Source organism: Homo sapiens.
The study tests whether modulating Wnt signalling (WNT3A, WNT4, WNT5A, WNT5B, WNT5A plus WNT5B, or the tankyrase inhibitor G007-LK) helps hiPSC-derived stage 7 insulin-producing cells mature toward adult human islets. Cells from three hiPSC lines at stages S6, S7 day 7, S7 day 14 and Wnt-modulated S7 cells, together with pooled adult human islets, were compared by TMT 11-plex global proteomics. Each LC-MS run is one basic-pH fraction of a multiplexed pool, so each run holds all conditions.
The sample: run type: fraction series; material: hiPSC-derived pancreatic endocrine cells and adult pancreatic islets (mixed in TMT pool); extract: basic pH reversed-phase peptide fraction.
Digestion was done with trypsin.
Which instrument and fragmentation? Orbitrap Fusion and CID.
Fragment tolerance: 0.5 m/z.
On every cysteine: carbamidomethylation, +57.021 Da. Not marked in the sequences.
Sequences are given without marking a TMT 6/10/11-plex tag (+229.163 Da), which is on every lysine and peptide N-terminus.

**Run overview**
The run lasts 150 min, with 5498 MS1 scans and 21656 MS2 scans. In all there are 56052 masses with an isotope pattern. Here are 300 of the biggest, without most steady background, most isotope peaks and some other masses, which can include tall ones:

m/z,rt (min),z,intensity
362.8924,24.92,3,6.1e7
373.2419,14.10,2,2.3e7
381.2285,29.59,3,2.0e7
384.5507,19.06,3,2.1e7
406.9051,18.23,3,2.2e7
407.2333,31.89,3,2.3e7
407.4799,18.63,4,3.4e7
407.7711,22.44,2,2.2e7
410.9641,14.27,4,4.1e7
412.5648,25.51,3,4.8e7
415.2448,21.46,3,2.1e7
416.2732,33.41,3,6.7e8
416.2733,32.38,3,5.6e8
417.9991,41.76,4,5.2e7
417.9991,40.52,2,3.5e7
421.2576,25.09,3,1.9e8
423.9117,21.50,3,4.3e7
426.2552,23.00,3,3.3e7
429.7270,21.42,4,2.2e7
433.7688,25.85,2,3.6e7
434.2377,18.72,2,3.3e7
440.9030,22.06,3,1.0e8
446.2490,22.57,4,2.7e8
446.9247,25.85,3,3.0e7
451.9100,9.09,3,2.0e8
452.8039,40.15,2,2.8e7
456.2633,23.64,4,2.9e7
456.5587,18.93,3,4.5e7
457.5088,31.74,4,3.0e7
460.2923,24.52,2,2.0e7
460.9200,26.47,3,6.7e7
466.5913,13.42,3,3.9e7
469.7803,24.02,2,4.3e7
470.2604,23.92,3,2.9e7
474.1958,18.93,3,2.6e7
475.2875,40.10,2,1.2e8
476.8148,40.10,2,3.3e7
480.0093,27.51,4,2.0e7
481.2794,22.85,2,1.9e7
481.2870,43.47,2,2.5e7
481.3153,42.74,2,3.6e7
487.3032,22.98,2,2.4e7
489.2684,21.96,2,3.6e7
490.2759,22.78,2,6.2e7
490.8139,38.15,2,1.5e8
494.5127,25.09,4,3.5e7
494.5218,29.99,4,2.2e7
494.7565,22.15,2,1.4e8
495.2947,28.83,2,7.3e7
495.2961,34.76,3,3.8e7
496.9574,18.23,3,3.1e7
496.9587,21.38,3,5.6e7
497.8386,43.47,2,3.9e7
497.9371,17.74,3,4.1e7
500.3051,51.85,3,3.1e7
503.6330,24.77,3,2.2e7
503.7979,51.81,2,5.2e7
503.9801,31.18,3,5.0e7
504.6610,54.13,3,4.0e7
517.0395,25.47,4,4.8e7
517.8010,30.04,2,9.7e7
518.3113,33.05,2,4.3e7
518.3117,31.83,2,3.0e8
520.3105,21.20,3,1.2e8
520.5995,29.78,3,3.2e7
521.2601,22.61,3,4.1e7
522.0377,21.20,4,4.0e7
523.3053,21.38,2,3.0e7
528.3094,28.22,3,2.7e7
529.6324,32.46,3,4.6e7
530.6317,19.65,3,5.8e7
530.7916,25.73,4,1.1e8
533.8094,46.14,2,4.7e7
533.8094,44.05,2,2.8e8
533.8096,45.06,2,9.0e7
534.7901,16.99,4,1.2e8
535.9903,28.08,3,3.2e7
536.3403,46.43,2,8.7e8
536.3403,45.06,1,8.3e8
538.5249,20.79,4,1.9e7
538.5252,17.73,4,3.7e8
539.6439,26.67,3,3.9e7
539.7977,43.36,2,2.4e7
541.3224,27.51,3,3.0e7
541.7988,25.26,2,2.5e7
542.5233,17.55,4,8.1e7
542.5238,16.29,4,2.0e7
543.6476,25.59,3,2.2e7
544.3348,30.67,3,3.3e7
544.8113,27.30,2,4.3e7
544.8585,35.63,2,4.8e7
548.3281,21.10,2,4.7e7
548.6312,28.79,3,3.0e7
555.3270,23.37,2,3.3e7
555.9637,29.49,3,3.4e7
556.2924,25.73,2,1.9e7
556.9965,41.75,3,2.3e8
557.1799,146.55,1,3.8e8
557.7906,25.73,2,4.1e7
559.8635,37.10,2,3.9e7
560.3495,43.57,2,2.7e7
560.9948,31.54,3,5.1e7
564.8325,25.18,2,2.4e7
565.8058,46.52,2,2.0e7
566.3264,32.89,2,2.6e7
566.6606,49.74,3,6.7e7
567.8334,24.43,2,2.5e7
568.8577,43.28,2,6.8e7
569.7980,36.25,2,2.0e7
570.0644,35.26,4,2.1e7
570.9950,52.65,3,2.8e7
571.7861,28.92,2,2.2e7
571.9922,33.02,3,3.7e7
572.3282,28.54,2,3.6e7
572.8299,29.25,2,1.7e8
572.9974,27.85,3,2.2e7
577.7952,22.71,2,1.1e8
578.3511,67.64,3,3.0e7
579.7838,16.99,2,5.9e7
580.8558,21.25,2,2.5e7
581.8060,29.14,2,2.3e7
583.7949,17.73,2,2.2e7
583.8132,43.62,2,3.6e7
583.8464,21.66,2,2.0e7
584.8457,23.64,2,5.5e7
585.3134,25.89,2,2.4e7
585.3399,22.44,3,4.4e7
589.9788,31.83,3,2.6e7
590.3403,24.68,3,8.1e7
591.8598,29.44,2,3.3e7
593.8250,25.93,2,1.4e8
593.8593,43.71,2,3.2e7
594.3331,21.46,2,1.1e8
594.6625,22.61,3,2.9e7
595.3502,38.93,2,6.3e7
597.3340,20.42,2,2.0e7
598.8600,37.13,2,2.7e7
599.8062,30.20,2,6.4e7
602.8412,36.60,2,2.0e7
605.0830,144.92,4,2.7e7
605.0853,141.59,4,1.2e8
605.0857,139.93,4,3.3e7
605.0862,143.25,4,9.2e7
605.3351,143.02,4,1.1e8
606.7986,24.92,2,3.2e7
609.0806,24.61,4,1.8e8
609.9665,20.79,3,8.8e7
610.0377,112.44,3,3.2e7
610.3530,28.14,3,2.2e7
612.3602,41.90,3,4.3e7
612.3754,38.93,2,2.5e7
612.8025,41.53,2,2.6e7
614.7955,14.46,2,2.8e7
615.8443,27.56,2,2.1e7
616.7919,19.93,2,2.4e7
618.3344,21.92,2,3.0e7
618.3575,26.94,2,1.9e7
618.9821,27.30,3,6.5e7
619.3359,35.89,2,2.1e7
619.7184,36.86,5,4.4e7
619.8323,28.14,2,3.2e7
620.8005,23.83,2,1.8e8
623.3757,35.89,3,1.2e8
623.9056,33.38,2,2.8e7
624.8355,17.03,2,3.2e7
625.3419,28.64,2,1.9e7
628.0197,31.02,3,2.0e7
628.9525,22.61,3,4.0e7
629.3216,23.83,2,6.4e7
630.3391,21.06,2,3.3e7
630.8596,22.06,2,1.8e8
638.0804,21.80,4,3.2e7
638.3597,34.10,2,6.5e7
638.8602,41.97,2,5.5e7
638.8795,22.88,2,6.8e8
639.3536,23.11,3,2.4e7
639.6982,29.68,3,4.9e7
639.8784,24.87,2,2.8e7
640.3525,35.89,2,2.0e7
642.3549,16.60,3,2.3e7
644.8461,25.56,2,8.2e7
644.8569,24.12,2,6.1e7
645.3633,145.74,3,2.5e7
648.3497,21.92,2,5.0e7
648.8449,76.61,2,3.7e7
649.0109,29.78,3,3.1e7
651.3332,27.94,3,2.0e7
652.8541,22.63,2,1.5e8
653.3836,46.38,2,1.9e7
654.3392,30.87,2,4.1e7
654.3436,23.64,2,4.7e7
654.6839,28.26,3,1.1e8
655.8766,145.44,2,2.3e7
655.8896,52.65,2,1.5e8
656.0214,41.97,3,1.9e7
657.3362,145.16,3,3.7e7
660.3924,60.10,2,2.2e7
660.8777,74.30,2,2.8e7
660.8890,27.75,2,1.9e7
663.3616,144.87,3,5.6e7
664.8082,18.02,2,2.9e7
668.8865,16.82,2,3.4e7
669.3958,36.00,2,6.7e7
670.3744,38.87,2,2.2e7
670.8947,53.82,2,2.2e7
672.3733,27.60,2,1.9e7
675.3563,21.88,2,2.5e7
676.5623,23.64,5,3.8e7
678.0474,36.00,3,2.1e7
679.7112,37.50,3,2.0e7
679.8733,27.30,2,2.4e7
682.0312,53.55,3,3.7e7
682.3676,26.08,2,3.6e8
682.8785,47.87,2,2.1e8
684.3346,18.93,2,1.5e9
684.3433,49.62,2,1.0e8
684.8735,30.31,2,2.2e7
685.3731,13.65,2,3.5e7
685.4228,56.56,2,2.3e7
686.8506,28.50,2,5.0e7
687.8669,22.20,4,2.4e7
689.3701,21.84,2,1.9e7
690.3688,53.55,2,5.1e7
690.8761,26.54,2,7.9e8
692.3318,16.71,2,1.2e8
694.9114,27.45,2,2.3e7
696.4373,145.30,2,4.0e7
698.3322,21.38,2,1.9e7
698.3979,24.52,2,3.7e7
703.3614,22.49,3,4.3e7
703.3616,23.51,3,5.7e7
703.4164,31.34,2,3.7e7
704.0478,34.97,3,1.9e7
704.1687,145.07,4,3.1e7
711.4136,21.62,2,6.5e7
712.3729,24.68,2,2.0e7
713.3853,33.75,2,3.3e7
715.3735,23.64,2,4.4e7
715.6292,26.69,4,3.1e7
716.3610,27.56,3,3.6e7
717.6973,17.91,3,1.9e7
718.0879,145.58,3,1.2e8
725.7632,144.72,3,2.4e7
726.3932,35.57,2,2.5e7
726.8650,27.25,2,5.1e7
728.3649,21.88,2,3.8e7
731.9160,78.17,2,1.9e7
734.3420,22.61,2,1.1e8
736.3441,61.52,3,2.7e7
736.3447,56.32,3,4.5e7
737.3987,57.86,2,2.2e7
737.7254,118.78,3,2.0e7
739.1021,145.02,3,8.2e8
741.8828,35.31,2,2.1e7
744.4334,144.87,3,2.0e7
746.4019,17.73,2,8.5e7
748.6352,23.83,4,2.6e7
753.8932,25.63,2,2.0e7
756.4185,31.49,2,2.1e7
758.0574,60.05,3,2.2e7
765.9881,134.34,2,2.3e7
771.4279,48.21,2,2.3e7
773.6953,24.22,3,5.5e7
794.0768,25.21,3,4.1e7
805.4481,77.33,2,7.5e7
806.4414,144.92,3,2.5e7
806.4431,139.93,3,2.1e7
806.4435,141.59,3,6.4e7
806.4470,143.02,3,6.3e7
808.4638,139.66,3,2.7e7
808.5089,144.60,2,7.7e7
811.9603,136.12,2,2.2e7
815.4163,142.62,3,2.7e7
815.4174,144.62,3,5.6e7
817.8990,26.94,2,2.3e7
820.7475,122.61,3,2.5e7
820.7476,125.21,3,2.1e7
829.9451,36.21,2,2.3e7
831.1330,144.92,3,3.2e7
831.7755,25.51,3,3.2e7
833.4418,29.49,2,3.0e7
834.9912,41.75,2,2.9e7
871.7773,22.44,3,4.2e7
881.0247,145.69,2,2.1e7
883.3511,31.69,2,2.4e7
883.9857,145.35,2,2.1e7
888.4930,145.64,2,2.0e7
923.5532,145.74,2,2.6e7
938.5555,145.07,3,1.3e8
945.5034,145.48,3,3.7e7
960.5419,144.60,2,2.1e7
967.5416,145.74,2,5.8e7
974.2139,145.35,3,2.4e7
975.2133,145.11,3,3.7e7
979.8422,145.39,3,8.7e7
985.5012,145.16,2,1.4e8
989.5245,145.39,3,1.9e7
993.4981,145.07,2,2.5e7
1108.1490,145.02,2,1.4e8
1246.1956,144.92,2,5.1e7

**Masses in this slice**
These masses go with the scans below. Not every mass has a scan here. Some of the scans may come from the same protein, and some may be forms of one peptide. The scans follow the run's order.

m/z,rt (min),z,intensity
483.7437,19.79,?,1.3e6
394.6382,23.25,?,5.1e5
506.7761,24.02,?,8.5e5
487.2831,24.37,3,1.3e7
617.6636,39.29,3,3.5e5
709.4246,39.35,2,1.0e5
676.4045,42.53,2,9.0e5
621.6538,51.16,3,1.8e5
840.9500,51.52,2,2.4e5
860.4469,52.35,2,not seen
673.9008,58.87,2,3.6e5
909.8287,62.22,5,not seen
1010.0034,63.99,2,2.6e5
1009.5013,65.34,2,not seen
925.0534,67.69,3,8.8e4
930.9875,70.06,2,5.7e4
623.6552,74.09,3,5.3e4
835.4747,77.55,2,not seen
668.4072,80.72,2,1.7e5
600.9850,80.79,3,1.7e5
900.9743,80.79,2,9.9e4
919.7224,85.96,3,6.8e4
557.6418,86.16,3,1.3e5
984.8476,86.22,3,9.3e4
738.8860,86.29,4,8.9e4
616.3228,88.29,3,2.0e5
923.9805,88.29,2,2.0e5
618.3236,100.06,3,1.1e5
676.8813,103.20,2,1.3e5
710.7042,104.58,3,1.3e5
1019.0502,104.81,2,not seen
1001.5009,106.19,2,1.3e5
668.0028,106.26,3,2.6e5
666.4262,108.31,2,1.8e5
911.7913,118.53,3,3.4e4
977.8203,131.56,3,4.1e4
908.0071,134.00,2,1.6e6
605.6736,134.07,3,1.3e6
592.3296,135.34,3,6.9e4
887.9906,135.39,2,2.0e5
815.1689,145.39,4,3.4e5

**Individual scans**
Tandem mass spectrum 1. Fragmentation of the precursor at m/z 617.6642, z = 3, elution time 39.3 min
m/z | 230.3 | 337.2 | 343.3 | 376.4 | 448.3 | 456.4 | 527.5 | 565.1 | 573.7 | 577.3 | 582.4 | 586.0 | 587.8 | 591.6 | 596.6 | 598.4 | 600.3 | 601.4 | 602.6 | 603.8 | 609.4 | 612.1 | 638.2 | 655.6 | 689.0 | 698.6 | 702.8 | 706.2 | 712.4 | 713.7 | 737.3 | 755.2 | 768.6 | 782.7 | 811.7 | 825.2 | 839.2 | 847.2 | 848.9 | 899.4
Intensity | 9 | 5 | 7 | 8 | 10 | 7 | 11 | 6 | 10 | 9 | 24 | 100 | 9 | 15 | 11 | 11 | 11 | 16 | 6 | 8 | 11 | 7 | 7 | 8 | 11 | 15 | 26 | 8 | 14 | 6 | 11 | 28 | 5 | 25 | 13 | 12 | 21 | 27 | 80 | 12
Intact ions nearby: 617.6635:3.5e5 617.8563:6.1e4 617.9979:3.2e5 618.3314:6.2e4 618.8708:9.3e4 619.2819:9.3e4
Interpretation: LIAAGGYNREECLR, near certain
Labelled peaks:
755.2: y13++
702.8: b11++
782.7: b12++
839.2: b13++
698.6: y12++
712.4: b6+
527.5: b3+
598.4: b4+
573.7: b9++
448.3: y3+
577.3: y4+
706.2: y5+
343.3: b1+
456.4: b2+

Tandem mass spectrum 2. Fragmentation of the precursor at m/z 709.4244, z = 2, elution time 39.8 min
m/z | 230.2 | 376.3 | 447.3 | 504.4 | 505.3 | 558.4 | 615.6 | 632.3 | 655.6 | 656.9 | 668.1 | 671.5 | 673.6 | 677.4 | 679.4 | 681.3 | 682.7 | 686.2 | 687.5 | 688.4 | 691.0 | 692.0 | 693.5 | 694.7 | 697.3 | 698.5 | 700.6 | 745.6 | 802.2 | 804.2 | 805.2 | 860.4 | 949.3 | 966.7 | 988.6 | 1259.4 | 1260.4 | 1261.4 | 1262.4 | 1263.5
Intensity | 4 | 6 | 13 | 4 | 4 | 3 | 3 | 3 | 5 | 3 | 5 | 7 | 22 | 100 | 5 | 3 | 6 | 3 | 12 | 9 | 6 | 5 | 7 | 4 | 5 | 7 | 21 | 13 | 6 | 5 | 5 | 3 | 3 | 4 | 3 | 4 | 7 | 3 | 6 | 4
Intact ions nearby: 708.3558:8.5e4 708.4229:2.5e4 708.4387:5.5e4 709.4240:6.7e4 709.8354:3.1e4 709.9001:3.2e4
Interpretation: SLQDLQQK, near certain
Labelled peaks:
673.6: b4+
700.6: precursor-H2O++
745.6: y4+
376.3: y1+
655.6: b4-H2O+
504.4: y2+
558.4: b3+
615.6: y3-NH3+
988.6: y6+

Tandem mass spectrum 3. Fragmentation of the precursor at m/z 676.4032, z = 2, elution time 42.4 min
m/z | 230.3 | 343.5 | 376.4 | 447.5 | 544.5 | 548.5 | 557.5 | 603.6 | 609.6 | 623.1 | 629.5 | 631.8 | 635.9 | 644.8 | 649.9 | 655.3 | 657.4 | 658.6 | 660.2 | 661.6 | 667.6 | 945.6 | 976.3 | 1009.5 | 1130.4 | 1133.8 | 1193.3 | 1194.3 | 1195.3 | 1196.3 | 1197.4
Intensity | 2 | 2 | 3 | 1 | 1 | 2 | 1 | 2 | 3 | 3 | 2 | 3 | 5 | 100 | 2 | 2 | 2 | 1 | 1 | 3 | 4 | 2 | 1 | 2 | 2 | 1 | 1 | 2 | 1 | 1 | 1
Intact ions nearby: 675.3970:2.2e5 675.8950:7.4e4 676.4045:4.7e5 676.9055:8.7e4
Interpretation: LSNLM(+15.99)TAK, very likely
Labelled peaks:
667.6: precursor-H2O++
376.4: y1+
657.4: b4+
548.5: y3+
447.5: y2+
544.5: b3+

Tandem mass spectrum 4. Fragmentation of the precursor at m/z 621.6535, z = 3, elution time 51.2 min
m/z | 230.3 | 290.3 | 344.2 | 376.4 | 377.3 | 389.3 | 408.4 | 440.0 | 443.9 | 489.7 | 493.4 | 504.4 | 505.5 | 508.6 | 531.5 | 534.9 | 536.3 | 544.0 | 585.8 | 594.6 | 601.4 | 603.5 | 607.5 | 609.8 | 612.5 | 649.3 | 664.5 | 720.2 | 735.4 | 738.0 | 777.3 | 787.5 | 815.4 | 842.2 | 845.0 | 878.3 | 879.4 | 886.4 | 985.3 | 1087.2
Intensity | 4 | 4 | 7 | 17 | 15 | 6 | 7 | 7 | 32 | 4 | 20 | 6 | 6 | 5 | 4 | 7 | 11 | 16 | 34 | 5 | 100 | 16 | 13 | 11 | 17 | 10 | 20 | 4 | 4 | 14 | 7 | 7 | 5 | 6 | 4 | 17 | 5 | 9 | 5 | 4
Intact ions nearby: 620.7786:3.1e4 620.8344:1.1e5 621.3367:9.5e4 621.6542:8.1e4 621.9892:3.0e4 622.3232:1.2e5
Interpretation: EAEGAQAVTQLM(+15.99)VDR, very likely
Labelled peaks:
443.9: b7++
664.5: b11++
493.4: b8++
878.3: y7+
544.0: b9++
738.0: b12++
536.3: y4+
649.3: y5+
886.4: b7+
534.9: b9-H2O++
440.0: y7++
777.3: y6+
879.4: y7+ isotope
815.4: b6+
845.0: b14++
290.3: y2+

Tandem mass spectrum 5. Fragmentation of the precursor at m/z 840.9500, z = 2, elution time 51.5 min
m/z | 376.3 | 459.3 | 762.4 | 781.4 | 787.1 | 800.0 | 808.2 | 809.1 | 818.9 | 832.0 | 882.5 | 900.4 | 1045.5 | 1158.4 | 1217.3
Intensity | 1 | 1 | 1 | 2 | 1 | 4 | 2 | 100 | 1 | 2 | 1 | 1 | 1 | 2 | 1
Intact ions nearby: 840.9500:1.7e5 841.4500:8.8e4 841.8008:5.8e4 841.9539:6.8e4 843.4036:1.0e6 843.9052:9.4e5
Interpretation: AYTSETYLM(+15.99)K, very likely
Labelled peaks:
832.0: precursor-H2O++
1045.5: b7+
376.3: y1+

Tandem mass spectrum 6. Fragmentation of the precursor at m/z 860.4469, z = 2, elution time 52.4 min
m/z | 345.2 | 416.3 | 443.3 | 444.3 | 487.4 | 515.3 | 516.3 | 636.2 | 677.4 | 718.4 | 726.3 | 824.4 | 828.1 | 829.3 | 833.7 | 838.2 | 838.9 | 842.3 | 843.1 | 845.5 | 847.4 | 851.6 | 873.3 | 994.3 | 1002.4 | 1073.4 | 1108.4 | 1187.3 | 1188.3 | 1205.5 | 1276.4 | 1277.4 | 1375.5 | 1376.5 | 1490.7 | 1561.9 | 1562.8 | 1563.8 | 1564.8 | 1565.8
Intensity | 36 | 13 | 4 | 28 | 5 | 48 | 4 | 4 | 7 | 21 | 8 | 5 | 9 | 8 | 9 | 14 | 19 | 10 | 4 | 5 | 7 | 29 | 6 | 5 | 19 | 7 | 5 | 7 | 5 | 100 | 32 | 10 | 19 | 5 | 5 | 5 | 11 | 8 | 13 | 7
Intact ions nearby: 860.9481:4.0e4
Interpretation: DVAPNFEANTTVGR, near certain
Labelled peaks:
1205.5: y11+
515.3: b3+
345.2: b1+
1276.4: y12+
851.6: precursor-H2O++
444.3: b2+
718.4: y7+
1002.4: b7+
1375.5: y13+
416.3: a2+
1277.4: y12+ isotope
726.3: b5+
1073.4: b8+
847.4: y8+
873.3: b6+
487.4: a3+
1376.5: y13+ isotope
845.5: a6+
994.3: y9+
1108.4: y10+

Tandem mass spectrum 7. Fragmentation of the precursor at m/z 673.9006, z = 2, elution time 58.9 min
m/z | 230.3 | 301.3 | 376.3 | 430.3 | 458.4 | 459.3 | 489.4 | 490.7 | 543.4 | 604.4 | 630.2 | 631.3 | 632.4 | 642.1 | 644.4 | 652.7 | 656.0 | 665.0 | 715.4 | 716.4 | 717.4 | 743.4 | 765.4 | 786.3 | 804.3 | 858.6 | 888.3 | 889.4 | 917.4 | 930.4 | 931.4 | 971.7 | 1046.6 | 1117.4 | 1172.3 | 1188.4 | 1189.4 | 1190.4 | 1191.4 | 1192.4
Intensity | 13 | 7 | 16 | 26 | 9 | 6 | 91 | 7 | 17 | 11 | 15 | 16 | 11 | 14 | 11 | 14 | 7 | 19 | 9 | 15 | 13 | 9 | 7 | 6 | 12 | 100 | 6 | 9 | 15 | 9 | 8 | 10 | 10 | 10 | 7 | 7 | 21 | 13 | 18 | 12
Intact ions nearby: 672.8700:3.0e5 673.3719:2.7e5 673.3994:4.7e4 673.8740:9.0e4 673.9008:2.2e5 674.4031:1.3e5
Interpretation: AELEADLK, near certain
Labelled peaks:
858.6: b6+
489.4: y2+
430.3: b2+
665.0: precursor-H2O++
543.4: b3+
376.3: y1+
917.4: y6+
804.3: y5+
644.4: a4+
604.4: y3+
1046.6: y7+
971.7: b7+
715.4: a5+
743.4: b5+
301.3: b1+
786.3: y5-H2O+

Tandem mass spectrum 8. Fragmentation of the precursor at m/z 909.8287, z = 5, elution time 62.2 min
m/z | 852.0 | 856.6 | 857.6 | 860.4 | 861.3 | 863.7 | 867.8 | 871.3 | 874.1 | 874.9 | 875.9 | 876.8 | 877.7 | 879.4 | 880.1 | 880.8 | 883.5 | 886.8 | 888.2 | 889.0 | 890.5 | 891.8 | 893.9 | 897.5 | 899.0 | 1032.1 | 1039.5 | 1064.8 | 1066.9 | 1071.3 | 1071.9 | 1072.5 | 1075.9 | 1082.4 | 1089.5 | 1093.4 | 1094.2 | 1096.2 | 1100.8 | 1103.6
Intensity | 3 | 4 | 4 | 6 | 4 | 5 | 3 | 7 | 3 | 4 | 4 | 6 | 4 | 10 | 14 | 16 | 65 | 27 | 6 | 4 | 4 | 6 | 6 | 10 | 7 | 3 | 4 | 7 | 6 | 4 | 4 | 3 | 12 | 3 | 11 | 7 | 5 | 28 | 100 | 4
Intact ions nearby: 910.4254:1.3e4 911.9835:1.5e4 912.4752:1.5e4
Interpretation: no peptide assigned

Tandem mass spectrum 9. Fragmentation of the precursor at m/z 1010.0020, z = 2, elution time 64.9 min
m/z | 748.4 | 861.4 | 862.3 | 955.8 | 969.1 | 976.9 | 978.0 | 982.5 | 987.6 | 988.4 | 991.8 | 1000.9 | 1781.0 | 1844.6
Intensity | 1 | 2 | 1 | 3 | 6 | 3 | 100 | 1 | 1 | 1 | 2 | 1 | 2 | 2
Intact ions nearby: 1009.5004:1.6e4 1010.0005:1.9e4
Interpretation: TTGMGAIYGM(+15.99)AQTTVDR isolated at M+1, toss-up
Labelled peaks:
748.4: b6+

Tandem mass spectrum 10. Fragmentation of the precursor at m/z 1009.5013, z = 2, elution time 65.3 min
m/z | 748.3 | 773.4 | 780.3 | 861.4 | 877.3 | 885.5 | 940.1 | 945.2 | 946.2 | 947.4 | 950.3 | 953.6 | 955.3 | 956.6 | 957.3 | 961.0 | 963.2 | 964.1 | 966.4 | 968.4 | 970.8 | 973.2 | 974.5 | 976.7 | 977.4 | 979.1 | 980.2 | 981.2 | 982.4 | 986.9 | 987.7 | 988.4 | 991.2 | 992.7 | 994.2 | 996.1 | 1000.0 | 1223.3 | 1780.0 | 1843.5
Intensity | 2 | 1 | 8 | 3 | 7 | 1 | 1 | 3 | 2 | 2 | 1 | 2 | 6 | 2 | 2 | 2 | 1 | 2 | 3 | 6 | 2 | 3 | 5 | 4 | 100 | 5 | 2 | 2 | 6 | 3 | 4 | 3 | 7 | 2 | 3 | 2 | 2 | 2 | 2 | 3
Interpretation: TTGMGAIYGM(+15.99)AQTTVDR, very likely
Labelled peaks:
977.4: y9-NH3+
994.2: y9+
861.4: b7+
748.3: b6+

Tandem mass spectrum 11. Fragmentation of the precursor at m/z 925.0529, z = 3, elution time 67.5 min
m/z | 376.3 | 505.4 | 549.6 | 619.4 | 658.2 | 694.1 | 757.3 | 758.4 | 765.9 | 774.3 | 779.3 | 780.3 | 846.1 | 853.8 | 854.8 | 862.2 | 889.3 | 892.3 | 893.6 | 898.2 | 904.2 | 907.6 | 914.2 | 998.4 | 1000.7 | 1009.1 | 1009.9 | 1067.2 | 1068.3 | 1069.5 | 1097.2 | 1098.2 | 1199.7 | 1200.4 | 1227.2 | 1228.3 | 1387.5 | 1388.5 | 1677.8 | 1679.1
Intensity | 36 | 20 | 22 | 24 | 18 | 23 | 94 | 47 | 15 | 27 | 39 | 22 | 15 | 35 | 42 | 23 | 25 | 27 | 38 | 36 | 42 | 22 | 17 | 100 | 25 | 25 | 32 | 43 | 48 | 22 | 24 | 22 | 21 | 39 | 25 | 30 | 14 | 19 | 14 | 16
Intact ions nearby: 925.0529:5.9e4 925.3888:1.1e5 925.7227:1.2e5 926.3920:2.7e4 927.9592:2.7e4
Interpretation: DSPEVYFCCCEGNM(+15.99)CNEK, near certain
Labelled peaks:
757.3: b5+
758.4: b5+ isotope
1067.2: b7+
779.3: y4+
376.3: y1+
853.8: y11++
774.3: b10++ or y10++
892.3: a6+
1227.2: b8+
1009.1: y13++
1097.2: y7+
619.4: y3+
694.1: b9++ or y9++
780.3: y4+ isotope
549.6: y7++
1199.7: b17++
505.4: y2+
658.2: b4+
1387.5: b9+

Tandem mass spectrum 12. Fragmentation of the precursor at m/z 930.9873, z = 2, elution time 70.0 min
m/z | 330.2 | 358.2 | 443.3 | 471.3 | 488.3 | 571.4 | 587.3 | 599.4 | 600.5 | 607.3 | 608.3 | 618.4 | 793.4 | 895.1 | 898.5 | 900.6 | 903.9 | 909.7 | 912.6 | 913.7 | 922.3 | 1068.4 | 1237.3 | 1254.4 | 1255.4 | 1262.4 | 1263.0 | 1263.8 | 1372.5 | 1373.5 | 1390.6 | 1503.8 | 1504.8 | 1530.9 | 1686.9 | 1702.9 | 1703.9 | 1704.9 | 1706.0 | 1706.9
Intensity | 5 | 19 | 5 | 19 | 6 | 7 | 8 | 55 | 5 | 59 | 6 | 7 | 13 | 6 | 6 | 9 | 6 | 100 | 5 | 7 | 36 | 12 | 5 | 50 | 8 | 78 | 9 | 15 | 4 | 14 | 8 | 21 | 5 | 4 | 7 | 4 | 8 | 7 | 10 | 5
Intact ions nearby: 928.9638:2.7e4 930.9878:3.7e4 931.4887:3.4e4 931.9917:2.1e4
Interpretation: QLQPNEEADYLGVR, near certain
Labelled peaks:
1262.4: y11+
607.3: y5+
599.4: b3+
1254.4: b9+
1503.8: y13+
471.3: b2+
358.2: b1+
1373.5: y12-NH3+
793.4: y7+ or b5-NH3+
1068.4: b7+
1255.4: b9+ isotope
1390.6: y12+
571.4: a3+
1686.9: b13+
608.3: y5+ isotope
1504.8: y13+ isotope
330.2: a1+
600.5: b3+ isotope
443.3: a2+
1530.9: b11+
1372.5: y12-H2O+

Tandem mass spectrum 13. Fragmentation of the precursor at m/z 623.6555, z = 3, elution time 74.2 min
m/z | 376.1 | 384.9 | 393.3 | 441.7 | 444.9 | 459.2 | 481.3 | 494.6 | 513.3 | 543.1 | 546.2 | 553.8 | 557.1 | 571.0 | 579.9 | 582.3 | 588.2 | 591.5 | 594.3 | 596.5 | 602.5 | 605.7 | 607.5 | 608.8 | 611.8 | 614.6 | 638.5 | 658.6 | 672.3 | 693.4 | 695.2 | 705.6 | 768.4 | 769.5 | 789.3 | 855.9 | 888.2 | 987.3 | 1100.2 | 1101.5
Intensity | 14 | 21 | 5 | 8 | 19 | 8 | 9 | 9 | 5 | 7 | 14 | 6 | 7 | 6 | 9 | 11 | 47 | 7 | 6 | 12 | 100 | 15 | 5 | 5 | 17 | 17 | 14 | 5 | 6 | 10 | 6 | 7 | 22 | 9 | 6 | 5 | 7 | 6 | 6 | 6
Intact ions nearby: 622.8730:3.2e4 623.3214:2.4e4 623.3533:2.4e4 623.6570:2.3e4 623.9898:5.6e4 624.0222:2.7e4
Interpretation: TVLEM(+15.99)YGHFSGINR, very likely
Labelled peaks:
546.2: y5+
693.4: y6+
579.9: b8-H2O++
459.2: y4+
543.1: b3+
672.3: b4+

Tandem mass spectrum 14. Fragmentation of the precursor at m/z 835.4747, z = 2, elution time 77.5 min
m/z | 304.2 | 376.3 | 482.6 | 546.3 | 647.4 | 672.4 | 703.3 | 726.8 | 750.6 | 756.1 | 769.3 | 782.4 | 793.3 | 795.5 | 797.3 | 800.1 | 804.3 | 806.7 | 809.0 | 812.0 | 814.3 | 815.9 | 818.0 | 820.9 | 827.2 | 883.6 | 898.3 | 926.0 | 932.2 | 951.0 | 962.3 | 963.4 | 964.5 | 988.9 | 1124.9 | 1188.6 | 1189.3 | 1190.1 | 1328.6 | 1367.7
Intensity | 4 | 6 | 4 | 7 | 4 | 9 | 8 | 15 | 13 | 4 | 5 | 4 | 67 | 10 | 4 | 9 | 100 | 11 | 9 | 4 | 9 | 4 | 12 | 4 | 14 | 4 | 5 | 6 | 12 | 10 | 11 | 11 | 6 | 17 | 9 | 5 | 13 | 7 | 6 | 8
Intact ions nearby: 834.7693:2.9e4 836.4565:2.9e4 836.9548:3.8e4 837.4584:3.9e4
Interpretation: ILQNAIIQQDER, toss-up
Labelled peaks:
769.3: b5+
304.2: y2+
883.6: y7-H2O+

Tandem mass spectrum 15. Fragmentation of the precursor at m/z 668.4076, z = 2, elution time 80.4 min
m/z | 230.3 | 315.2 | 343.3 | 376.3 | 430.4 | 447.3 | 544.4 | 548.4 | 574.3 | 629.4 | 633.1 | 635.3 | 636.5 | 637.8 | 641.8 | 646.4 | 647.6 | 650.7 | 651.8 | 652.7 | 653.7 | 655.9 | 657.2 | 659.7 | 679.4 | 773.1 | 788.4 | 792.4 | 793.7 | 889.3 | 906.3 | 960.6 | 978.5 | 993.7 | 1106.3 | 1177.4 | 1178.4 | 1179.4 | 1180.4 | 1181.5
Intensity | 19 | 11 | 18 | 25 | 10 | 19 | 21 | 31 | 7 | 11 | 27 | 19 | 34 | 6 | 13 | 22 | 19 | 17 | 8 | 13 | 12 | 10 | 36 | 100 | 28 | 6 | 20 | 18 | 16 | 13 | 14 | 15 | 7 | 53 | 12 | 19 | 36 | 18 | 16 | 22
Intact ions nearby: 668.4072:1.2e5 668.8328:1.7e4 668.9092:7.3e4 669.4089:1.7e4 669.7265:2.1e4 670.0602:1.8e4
Compared with scan 3, this peptide measures about 15.99 Da lighter. The peaks in common include scan 3's b3+, b4+, y1+, y2+ and y3+.
Interpretation: LSNLMTAK, near certain
Labelled peaks:
659.7: precursor-H2O++
993.7: y7+
657.2: b4+
548.4: y3+
679.4: y4+
376.3: y1+
544.4: b3+
788.4: b5+
447.3: y2+
343.3: b1+
792.4: y5+
960.6: b7+
315.2: a1+
629.4: a4+
430.4: b2+

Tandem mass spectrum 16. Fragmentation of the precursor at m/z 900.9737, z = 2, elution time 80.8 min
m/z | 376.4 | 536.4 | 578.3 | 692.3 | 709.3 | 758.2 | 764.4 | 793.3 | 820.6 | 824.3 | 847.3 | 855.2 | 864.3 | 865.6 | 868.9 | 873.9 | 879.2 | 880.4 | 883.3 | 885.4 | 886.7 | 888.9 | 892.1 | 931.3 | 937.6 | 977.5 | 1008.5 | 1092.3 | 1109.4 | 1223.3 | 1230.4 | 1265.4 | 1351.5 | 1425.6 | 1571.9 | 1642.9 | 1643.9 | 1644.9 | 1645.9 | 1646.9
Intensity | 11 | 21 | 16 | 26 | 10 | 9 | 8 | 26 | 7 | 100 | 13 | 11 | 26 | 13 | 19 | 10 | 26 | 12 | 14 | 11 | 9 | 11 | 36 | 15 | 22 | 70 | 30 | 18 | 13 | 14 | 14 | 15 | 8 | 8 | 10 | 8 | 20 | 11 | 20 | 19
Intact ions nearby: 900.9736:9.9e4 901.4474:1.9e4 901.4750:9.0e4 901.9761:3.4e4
Interpretation: GYQMDLATGVCK, near certain
Labelled peaks:
824.3: b5+
977.5: y7+
892.1: precursor-H2O++
1008.5: b7+
864.3: y6+
793.3: y5+
692.3: y4+ or b4-NH3+
937.6: b6+
536.4: y2+
1092.3: y8+ or b8-NH3+
578.3: b3+
1265.4: b10+
1223.3: y9+
1109.4: b8+
847.3: y6-NH3+
376.4: y1+
709.3: b4+
758.2: y11++
1351.5: y10+
1425.6: b11+

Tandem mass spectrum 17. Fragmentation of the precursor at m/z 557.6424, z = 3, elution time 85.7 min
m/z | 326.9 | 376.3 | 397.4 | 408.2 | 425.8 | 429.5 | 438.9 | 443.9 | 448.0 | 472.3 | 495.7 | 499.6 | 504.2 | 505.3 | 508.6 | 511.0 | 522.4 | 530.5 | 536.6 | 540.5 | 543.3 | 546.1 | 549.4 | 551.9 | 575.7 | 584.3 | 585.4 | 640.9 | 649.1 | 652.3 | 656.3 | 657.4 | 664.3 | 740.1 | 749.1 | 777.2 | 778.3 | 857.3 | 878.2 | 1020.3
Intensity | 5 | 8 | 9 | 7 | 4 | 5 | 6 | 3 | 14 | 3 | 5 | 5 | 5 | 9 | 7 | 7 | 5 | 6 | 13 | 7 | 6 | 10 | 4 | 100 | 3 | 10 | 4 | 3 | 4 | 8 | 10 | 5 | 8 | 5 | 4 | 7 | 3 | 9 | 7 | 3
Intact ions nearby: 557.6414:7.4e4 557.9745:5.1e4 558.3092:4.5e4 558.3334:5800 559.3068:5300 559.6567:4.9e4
Interpretation: IEIAHTLCLSER, near certain
Labelled peaks:
551.9: precursor-H2O+++
448.0: b6++
584.3: b8++
656.3: b4+
397.4: b5++
664.3: y5+
878.2: y7+
777.2: y6+
657.4: b4+ isotope
778.3: y6+ isotope
472.3: b2+
640.9: b9++

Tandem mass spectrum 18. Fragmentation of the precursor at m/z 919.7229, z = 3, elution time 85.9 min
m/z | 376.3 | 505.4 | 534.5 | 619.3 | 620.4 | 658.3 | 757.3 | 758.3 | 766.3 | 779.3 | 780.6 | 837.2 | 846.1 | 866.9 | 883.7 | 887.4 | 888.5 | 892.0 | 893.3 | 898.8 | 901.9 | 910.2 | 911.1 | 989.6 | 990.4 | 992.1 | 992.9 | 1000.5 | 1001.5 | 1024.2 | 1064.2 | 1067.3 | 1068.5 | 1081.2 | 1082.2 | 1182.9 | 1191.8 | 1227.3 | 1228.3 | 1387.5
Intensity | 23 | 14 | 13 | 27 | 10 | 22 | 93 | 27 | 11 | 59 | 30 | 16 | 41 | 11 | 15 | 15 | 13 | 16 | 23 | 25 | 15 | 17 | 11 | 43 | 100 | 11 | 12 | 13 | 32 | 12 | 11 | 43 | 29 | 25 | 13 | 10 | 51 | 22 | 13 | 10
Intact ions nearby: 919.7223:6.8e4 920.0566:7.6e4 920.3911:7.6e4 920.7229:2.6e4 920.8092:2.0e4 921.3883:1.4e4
Against scan 11, the neutral mass is about 15.99 Da lighter. Shared peaks include that scan's b4+, b5+, b7+, b9+, y1+, y2+, y3+ and y4+. Shifted by that mass, divided by the ion's charge: that scan's b17++ to 1191.8, y7+ to 1081.2, y11++ to 846.1.
Interpretation: DSPEVYFCCCEGNMCNEK, near certain
Labelled peaks:
990.4: b14++
757.3: b5+
779.3: y4+
1191.8: b17++
1067.3: b7+
846.1: y11++
619.3: y3+
758.3: b5+ isotope
1081.2: y7+
893.3: y5-NH3+
376.3: y1+
658.3: b4+
910.2: y5+ or y12-H2O++
505.4: y2+
1082.2: y7+ isotope
1024.2: y6+
766.3: y10++
620.4: y3+ isotope
1387.5: b9+

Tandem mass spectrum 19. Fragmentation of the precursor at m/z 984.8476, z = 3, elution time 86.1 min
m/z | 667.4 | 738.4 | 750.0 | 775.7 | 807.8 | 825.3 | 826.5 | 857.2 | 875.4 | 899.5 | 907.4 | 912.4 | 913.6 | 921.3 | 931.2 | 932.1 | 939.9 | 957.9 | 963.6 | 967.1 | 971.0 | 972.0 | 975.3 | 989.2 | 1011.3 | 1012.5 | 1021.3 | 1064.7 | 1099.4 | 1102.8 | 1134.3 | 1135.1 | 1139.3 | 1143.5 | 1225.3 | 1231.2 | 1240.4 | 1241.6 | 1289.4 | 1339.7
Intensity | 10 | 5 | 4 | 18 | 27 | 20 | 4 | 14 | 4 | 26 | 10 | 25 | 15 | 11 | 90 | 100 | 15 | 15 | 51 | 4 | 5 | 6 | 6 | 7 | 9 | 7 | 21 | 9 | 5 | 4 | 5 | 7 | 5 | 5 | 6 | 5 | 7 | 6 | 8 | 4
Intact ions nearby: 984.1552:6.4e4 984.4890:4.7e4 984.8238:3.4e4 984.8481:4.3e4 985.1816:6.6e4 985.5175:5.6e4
Interpretation: M(+15.99)DKNASTFEDVTQVSSAYQK, near certain
Labelled peaks:
963.6: b4+
807.8: b10++
912.4: y6+
1021.3: b14++
825.3: y5+
913.6: y6+ isotope
667.4: y3+
907.4: b12++ or y14-H2O++
1011.3: y7+
1064.7: b15++
1240.4: y9+
1241.6: y9+ isotope
1225.3: b18++
738.4: y4+
1143.5: b17++
1139.3: y8+
1231.2: y18++
1339.7: y10+

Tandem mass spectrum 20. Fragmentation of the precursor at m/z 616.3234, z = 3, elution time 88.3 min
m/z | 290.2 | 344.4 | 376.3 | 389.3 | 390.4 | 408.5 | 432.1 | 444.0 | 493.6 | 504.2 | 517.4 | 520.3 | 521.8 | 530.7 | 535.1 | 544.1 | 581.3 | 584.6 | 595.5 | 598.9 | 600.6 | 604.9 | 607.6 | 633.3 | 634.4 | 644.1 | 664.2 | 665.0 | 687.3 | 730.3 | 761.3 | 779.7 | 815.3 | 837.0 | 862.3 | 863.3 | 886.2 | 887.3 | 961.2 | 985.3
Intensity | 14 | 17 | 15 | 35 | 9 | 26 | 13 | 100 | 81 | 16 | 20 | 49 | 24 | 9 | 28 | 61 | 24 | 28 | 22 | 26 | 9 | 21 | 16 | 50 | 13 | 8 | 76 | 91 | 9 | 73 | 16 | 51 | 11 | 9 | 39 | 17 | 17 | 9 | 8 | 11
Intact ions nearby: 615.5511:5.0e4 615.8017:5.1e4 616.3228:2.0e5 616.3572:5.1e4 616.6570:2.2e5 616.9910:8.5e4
Compared with scan 4, the neutral mass is about 15.99 Da lighter. The peaks in common include that scan's b6+, b7++, b8++, b9++, b11++ and y2+. Shifted by that mass, divided by the ion's charge: scan 4's b12++ to 730.3, b14++ to 837.0, y4+ to 520.3, y5+ to 633.3, y6+ to 761.3.
Interpretation: EAEGAQAVTQLMVDR, near certain
Labelled peaks:
444.0: b7++
493.6: b8++
664.2: b11++
730.3: b12++
544.1: b9++
779.7: b13++
633.3: y5+
520.3: y4+
862.3: y7+
389.3: y3+
598.9: b10-H2O++
581.3: y10++
863.3: y7+ isotope
761.3: y6+
290.2: y2+
634.4: y5+ isotope
432.1: y7++
815.3: b6+
687.3: b5+
390.4: y3+ isotope
837.0: b14++

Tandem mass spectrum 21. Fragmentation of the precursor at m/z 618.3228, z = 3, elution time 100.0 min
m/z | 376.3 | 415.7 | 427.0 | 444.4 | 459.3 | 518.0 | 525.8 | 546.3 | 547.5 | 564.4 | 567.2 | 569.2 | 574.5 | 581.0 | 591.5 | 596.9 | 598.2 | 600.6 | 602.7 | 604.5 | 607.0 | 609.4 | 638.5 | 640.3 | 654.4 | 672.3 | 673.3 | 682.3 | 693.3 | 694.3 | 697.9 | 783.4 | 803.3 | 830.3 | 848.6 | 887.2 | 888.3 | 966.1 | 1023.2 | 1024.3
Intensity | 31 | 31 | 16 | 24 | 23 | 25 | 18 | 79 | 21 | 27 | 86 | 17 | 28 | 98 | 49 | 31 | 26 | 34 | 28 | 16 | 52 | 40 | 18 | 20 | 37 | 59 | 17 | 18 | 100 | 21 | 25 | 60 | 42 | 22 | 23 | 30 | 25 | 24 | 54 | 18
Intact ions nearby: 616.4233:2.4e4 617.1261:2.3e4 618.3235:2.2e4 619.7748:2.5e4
Relative to scan 13, this peptide measures about 16.00 Da lighter. Recurring here: scan 13's b4+, y4+, y5+ and y6+.
Interpretation: TVLEMYGHFSGINR, near certain
Labelled peaks:
693.3: y6+
581.0: b8++
546.3: y5+
783.4: b12++
672.3: b4+
591.5: y10++
803.3: b5+
654.4: b9++
415.7: y7++
887.2: y8+
697.9: b10++
444.4: y8++
459.3: y4+
830.3: y7+
547.5: y5+ isotope
694.3: y6+ isotope
525.8: y9++
673.3: b4+ isotope

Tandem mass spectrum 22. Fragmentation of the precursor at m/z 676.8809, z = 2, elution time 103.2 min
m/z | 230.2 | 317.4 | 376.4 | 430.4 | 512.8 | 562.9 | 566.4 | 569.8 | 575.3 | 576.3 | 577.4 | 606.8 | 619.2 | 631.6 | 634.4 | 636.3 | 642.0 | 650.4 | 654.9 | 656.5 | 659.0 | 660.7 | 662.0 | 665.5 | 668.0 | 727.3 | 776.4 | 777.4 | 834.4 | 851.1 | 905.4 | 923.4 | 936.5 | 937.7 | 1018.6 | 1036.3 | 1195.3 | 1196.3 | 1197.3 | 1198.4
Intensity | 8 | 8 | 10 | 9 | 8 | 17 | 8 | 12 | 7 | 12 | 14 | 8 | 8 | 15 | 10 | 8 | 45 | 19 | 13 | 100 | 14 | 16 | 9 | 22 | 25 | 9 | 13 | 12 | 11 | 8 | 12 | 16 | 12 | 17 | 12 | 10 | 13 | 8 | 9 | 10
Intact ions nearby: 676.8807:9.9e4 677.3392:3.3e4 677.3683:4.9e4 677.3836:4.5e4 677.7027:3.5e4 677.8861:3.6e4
Interpretation: SLFTVGALCR, near certain
Labelled peaks:
668.0: precursor-H2O++
650.4: a4+
923.4: y8+
577.4: b3+
776.4: y7+
1018.6: b8+
905.4: b7+ or y8-H2O+
576.3: y5+
834.4: b6+
1036.3: y9+
430.4: b2+
317.4: b1+

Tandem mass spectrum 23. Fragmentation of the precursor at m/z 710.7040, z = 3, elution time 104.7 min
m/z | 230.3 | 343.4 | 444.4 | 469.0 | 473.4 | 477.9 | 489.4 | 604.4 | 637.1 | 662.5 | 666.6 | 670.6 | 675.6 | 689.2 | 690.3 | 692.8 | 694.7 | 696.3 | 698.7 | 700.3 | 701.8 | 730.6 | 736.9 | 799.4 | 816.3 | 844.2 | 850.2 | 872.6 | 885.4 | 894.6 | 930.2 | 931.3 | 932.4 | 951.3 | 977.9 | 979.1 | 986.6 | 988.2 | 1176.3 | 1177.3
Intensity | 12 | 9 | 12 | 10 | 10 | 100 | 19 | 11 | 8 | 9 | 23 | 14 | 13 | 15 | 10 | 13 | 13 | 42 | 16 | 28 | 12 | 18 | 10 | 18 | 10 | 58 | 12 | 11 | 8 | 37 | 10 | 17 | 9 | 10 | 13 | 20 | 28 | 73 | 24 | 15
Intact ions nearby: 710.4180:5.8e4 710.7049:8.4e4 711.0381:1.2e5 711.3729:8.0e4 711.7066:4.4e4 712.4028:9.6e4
Interpretation: LTPEEMMDSSTFKR, very likely
Labelled peaks:
477.9: y6++
844.2: y12++
894.6: y13++
666.6: y9++
799.4: b5+
670.6: b4+
444.4: b2+
343.4: b1+
662.5: y3-NH3+

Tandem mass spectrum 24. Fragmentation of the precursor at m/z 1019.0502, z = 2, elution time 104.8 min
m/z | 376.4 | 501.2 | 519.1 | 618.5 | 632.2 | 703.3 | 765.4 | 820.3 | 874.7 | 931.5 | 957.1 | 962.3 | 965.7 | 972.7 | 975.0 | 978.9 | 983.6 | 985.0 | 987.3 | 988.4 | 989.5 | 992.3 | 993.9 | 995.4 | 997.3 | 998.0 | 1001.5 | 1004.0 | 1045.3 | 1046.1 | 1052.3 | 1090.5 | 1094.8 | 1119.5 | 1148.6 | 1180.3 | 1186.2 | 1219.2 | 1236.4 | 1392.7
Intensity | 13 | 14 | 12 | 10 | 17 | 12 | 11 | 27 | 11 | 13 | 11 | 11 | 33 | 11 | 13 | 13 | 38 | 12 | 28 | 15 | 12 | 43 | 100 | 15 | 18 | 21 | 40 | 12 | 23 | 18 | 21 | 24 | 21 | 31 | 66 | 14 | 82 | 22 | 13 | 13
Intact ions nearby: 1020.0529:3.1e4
Interpretation: EESAGVQDNLFLEK, very likely
Labelled peaks:
992.3: y6+
1090.5: y7-NH3+
1045.3: b8+
1046.1: b8+ isotope
376.4: y1+
703.3: b5+
765.4: y4+

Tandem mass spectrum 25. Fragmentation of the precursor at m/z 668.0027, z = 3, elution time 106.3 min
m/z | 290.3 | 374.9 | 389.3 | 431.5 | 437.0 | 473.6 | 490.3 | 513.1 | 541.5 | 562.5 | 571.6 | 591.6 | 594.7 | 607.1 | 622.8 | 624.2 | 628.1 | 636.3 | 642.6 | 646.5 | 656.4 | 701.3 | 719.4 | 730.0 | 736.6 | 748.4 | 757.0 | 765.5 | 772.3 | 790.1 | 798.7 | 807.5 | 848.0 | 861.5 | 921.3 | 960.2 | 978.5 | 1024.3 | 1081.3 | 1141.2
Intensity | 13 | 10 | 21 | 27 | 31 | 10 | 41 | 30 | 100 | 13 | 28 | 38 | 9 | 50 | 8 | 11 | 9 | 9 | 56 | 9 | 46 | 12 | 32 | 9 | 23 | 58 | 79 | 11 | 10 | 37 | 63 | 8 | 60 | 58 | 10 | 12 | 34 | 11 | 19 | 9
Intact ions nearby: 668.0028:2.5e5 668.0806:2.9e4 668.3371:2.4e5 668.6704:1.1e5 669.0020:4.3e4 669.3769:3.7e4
Compared with scan 10, this peptide measures about 16.00 Da lighter. The peaks in common include that scan's b6+ and b7+. Moved by the same mass: that scan's y9+ to 978.5.
Interpretation: TTGMGAIYGMAQTTVDR, near certain
Labelled peaks:
541.5: b9++
757.0: b13++
798.7: b14-H2O++
848.0: b15-H2O++
861.5: b7+
748.4: b6+
642.6: b11++
607.1: b10++
490.3: y4+
591.6: y5+
978.5: y9+
719.4: y6+
513.1: b8++
571.6: y10++
431.5: b7++
389.3: y3+
562.5: y10-H2O++
290.3: y2+
701.3: y6-H2O+
772.3: y7-H2O+
921.3: y8+
374.9: b6++
628.1: y11++
807.5: b14++

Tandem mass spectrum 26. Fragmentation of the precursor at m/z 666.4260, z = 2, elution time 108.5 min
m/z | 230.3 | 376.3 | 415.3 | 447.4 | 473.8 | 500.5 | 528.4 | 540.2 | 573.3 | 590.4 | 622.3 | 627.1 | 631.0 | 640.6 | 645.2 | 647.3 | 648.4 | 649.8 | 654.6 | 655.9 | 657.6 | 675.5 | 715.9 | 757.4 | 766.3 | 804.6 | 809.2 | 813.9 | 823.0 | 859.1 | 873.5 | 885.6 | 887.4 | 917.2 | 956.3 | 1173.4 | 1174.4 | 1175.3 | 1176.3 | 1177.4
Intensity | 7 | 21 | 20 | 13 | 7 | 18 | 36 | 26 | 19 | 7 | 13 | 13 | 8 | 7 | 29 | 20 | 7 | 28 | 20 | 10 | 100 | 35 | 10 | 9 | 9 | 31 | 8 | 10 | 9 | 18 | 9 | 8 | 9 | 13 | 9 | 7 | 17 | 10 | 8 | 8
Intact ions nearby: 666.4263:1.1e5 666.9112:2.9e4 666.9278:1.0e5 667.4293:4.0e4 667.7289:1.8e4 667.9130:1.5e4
Interpretation: GQLFPLAK, near certain
Labelled peaks:
528.4: b3+
675.5: b4+
804.6: y5+
376.3: y1+
415.3: b2+
500.5: a3+
447.4: y2+
885.6: b6+
640.6: y4-NH3+

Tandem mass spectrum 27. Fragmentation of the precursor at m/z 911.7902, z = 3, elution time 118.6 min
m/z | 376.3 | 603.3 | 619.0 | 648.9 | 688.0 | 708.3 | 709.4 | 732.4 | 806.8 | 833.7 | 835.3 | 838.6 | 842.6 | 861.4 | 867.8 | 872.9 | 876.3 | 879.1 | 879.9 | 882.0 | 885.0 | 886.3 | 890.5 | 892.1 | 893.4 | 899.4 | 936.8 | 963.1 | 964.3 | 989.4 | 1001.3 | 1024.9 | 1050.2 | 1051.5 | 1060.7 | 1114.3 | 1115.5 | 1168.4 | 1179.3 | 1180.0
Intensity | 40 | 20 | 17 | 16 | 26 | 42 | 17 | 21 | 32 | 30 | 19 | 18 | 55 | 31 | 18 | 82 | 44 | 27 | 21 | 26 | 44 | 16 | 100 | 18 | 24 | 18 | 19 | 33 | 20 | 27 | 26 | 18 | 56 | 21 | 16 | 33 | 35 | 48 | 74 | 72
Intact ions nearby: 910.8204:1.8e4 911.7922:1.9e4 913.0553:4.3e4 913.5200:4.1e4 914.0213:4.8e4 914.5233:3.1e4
Interpretation: N(+0.98)CGCLGASPNLEQLQEENLK, very likely
Labelled peaks:
872.9: b14++
1179.3: b19++
1050.2: b8+
842.6: y12++
376.3: y1+
1115.5: y18++
963.1: b7+
861.4: y5+
989.4: y6+
1001.3: b16++
688.0: b11++
732.4: y4+
603.3: y3+
964.3: b7+ isotope
936.8: b15++
835.3: b5+
892.1: b6+
886.3: y13++

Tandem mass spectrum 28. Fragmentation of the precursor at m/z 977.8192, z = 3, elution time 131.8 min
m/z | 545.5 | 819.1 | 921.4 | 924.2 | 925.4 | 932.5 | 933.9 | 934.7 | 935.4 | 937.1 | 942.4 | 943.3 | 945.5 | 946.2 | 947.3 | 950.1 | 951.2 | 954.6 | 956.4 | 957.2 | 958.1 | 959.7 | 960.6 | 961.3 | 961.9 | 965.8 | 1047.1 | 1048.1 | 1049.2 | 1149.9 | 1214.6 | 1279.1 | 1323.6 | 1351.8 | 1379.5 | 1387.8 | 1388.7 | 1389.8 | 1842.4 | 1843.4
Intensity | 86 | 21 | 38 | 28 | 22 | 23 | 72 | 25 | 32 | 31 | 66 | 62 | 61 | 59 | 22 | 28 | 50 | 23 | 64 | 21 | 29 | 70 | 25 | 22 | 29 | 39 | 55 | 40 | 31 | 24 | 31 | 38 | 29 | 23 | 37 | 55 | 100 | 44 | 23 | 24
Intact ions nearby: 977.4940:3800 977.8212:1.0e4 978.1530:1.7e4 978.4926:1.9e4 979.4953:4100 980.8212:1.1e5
Interpretation: GPASNYLDQMEEYDKVEEISR, very likely
Labelled peaks:
545.5: y7++
1279.1: b18++
1379.5: b20++
1214.6: b17++
1323.6: y20++
1149.9: b16++
932.5: b7+
819.1: b6+

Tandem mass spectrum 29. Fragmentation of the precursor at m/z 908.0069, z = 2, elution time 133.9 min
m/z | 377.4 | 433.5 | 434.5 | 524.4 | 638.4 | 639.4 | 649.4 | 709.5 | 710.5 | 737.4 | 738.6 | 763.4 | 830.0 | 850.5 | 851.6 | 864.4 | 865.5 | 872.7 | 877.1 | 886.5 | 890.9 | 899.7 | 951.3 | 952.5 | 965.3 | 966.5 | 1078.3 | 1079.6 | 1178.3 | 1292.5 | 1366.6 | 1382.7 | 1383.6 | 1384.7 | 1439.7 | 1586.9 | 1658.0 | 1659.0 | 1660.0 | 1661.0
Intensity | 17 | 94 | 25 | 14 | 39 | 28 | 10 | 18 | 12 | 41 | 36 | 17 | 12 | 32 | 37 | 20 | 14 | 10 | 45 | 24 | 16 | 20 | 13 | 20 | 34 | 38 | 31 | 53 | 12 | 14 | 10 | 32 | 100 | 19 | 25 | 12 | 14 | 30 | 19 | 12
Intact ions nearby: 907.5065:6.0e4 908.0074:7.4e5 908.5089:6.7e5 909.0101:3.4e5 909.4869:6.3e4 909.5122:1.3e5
Interpretation: FFNVLTTNTDGK, near certain
Labelled peaks:
433.5: y2+
737.4: b4+
638.4: b3+
965.3: y7+
850.5: b5+
1382.7: b10+
1078.3: y8+
434.5: y2+ isotope
1439.7: b11+
864.4: y6+
709.5: a4+
377.4: b1+
763.4: y5+
524.4: b2+
951.3: b6+
649.4: y4+

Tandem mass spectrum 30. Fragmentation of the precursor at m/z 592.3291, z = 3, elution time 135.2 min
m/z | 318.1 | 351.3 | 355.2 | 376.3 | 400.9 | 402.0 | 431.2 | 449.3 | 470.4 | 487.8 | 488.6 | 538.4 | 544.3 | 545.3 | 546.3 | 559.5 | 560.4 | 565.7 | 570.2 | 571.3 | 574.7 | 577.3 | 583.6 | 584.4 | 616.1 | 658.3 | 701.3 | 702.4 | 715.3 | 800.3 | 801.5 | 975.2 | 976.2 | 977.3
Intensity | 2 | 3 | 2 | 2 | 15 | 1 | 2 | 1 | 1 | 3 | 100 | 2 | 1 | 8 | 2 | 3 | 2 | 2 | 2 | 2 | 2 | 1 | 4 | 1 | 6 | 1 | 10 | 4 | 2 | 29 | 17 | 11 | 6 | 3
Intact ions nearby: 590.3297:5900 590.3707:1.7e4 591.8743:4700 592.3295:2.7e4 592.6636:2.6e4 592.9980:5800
Interpretation: EGTALVPYGLPCIR, very likely
Labelled peaks:
488.6: y8++
800.3: b6+
801.5: b6+ isotope
400.9: b6++
701.3: b5+
545.3: y4+
702.4: b5+ isotope
559.5: b9++
351.3: b5++
715.3: y6+
546.3: y4+ isotope

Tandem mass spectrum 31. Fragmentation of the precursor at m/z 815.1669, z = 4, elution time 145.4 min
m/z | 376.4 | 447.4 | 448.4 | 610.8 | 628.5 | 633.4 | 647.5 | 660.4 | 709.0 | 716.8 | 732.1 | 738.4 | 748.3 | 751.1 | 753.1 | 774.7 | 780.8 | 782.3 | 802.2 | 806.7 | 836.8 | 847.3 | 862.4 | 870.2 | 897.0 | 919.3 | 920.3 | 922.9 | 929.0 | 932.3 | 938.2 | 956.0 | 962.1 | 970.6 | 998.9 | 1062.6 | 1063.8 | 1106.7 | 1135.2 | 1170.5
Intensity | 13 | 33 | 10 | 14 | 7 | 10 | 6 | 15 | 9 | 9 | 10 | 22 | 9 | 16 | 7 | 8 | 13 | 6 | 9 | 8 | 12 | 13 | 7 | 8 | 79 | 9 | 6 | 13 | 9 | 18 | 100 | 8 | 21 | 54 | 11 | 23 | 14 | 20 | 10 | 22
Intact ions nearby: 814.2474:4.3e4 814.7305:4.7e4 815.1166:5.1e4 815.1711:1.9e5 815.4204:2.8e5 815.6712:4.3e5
Interpretation: SGPFGQIFRPDN(+0.98)FVFGQSGAGNNWAK, likely; alternatively SGPFGQ(+0.98)IFRPDNFVFGQSGAGNNWAK, long shot; alternatively SGPFGQIFR(+0.98)PDNFVFGQSGAGNNWAK, long shot
Labelled peaks (best match):
897.0: b14++
970.6: b15++
447.4: y2+
1170.5: b20++
1106.7: b18++
610.8: b9++
376.4: y1+
998.9: b16++
633.4: y3+
1135.2: b19++
448.4: y2+ isotope
716.8: b11++
647.5: a5+

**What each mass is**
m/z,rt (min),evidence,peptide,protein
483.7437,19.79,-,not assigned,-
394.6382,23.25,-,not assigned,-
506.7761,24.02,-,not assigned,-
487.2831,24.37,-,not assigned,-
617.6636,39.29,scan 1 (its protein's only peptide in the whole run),LIAAGGYNREECLR,IVNS1ABP (rests on one peptide)
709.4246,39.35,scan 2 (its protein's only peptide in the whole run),SLQDLQQK,ANKRD27 (rests on one peptide)
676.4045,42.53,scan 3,LSNLM(+15.99)TAK,SGPL1
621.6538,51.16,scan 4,EAEGAQAVTQLM(+15.99)VDR,AP3D1
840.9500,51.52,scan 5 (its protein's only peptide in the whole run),AYTSETYLM(+15.99)K,ZNF384 (or a close relative) (rests on one peptide)
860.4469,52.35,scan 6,DVAPNFEANTTVGR,PRDX6
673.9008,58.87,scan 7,AELEADLK,TOP3A
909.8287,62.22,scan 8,not assigned,-
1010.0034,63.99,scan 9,TTGMGAIYGM(+15.99)AQTTVDR isolated at M+1 (uncertain),"SGPL1, if the peptide is right"
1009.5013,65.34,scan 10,TTGMGAIYGM(+15.99)AQTTVDR,SGPL1
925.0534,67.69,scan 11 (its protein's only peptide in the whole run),DSPEVYFCCCEGNM(+15.99)CNEK,ACVR2A (rests on one peptide)
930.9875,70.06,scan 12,QLQPNEEADYLGVR,PIEZO1
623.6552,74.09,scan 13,TVLEM(+15.99)YGHFSGINR,PPIP5K2
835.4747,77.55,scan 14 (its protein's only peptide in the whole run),ILQNAIIQQDER (uncertain),"AKAP7, if the peptide is right (rests on one peptide)"
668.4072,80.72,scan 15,LSNLMTAK,SGPL1
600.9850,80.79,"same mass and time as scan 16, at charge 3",GYQMDLATGVCK,VLDLR
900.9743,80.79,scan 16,GYQMDLATGVCK,VLDLR
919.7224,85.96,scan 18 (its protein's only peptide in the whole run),DSPEVYFCCCEGNMCNEK,ACVR2A (rests on one peptide)
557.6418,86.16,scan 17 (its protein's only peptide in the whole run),IEIAHTLCLSER,HOXA4 (or a close relative) (rests on one peptide)
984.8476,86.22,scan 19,M(+15.99)DKNASTFEDVTQVSSAYQK,CTTN
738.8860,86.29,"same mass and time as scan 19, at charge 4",M(+15.99)DKNASTFEDVTQVSSAYQK,CTTN
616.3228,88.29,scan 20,EAEGAQAVTQLMVDR,AP3D1
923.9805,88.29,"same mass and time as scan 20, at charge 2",EAEGAQAVTQLMVDR,AP3D1
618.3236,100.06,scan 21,TVLEMYGHFSGINR,PPIP5K2
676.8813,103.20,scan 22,SLFTVGALCR,NIPBL
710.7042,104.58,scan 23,LTPEEMMDSSTFKR,NIPBL
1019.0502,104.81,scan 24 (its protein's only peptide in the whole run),EESAGVQDNLFLEK,NFKB1 (rests on one peptide)
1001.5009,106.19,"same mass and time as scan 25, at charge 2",TTGMGAIYGMAQTTVDR,SGPL1
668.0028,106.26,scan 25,TTGMGAIYGMAQTTVDR,SGPL1
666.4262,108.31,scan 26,GQLFPLAK,NOS1
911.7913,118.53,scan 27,N(+0.98)CGCLGASPNLEQLQEENLK,RARS1
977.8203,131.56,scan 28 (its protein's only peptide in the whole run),GPASNYLDQMEEYDKVEEISR,HHIP (rests on one peptide)
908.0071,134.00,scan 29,FFNVLTTNTDGK,GGH
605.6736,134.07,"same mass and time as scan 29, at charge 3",FFNVLTTNTDGK,GGH
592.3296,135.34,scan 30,EGTALVPYGLPCIR,GBF1
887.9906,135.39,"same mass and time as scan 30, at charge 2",EGTALVPYGLPCIR,GBF1
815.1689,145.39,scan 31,SGPFGQIFRPDN(+0.98)FVFGQSGAGNNWAK (uncertain),"TUBB4B (or a close relative), if the peptide is right"

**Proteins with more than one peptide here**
- Scans 3, 10, 15 and 25: 2 peptides of Sphingosine-1-phosphate lyase 1 (SGPL1, O95470). These scans cover residues 463-470 and 519-535 of its 568 residues. Scan 9 may belong here too.
- Scans 22 and 23: 2 peptides of Nipped-B-like protein (NIPBL, Q6KC79). These scans cover residues 1188-1201 and 2143-2152 of its 2804 residues.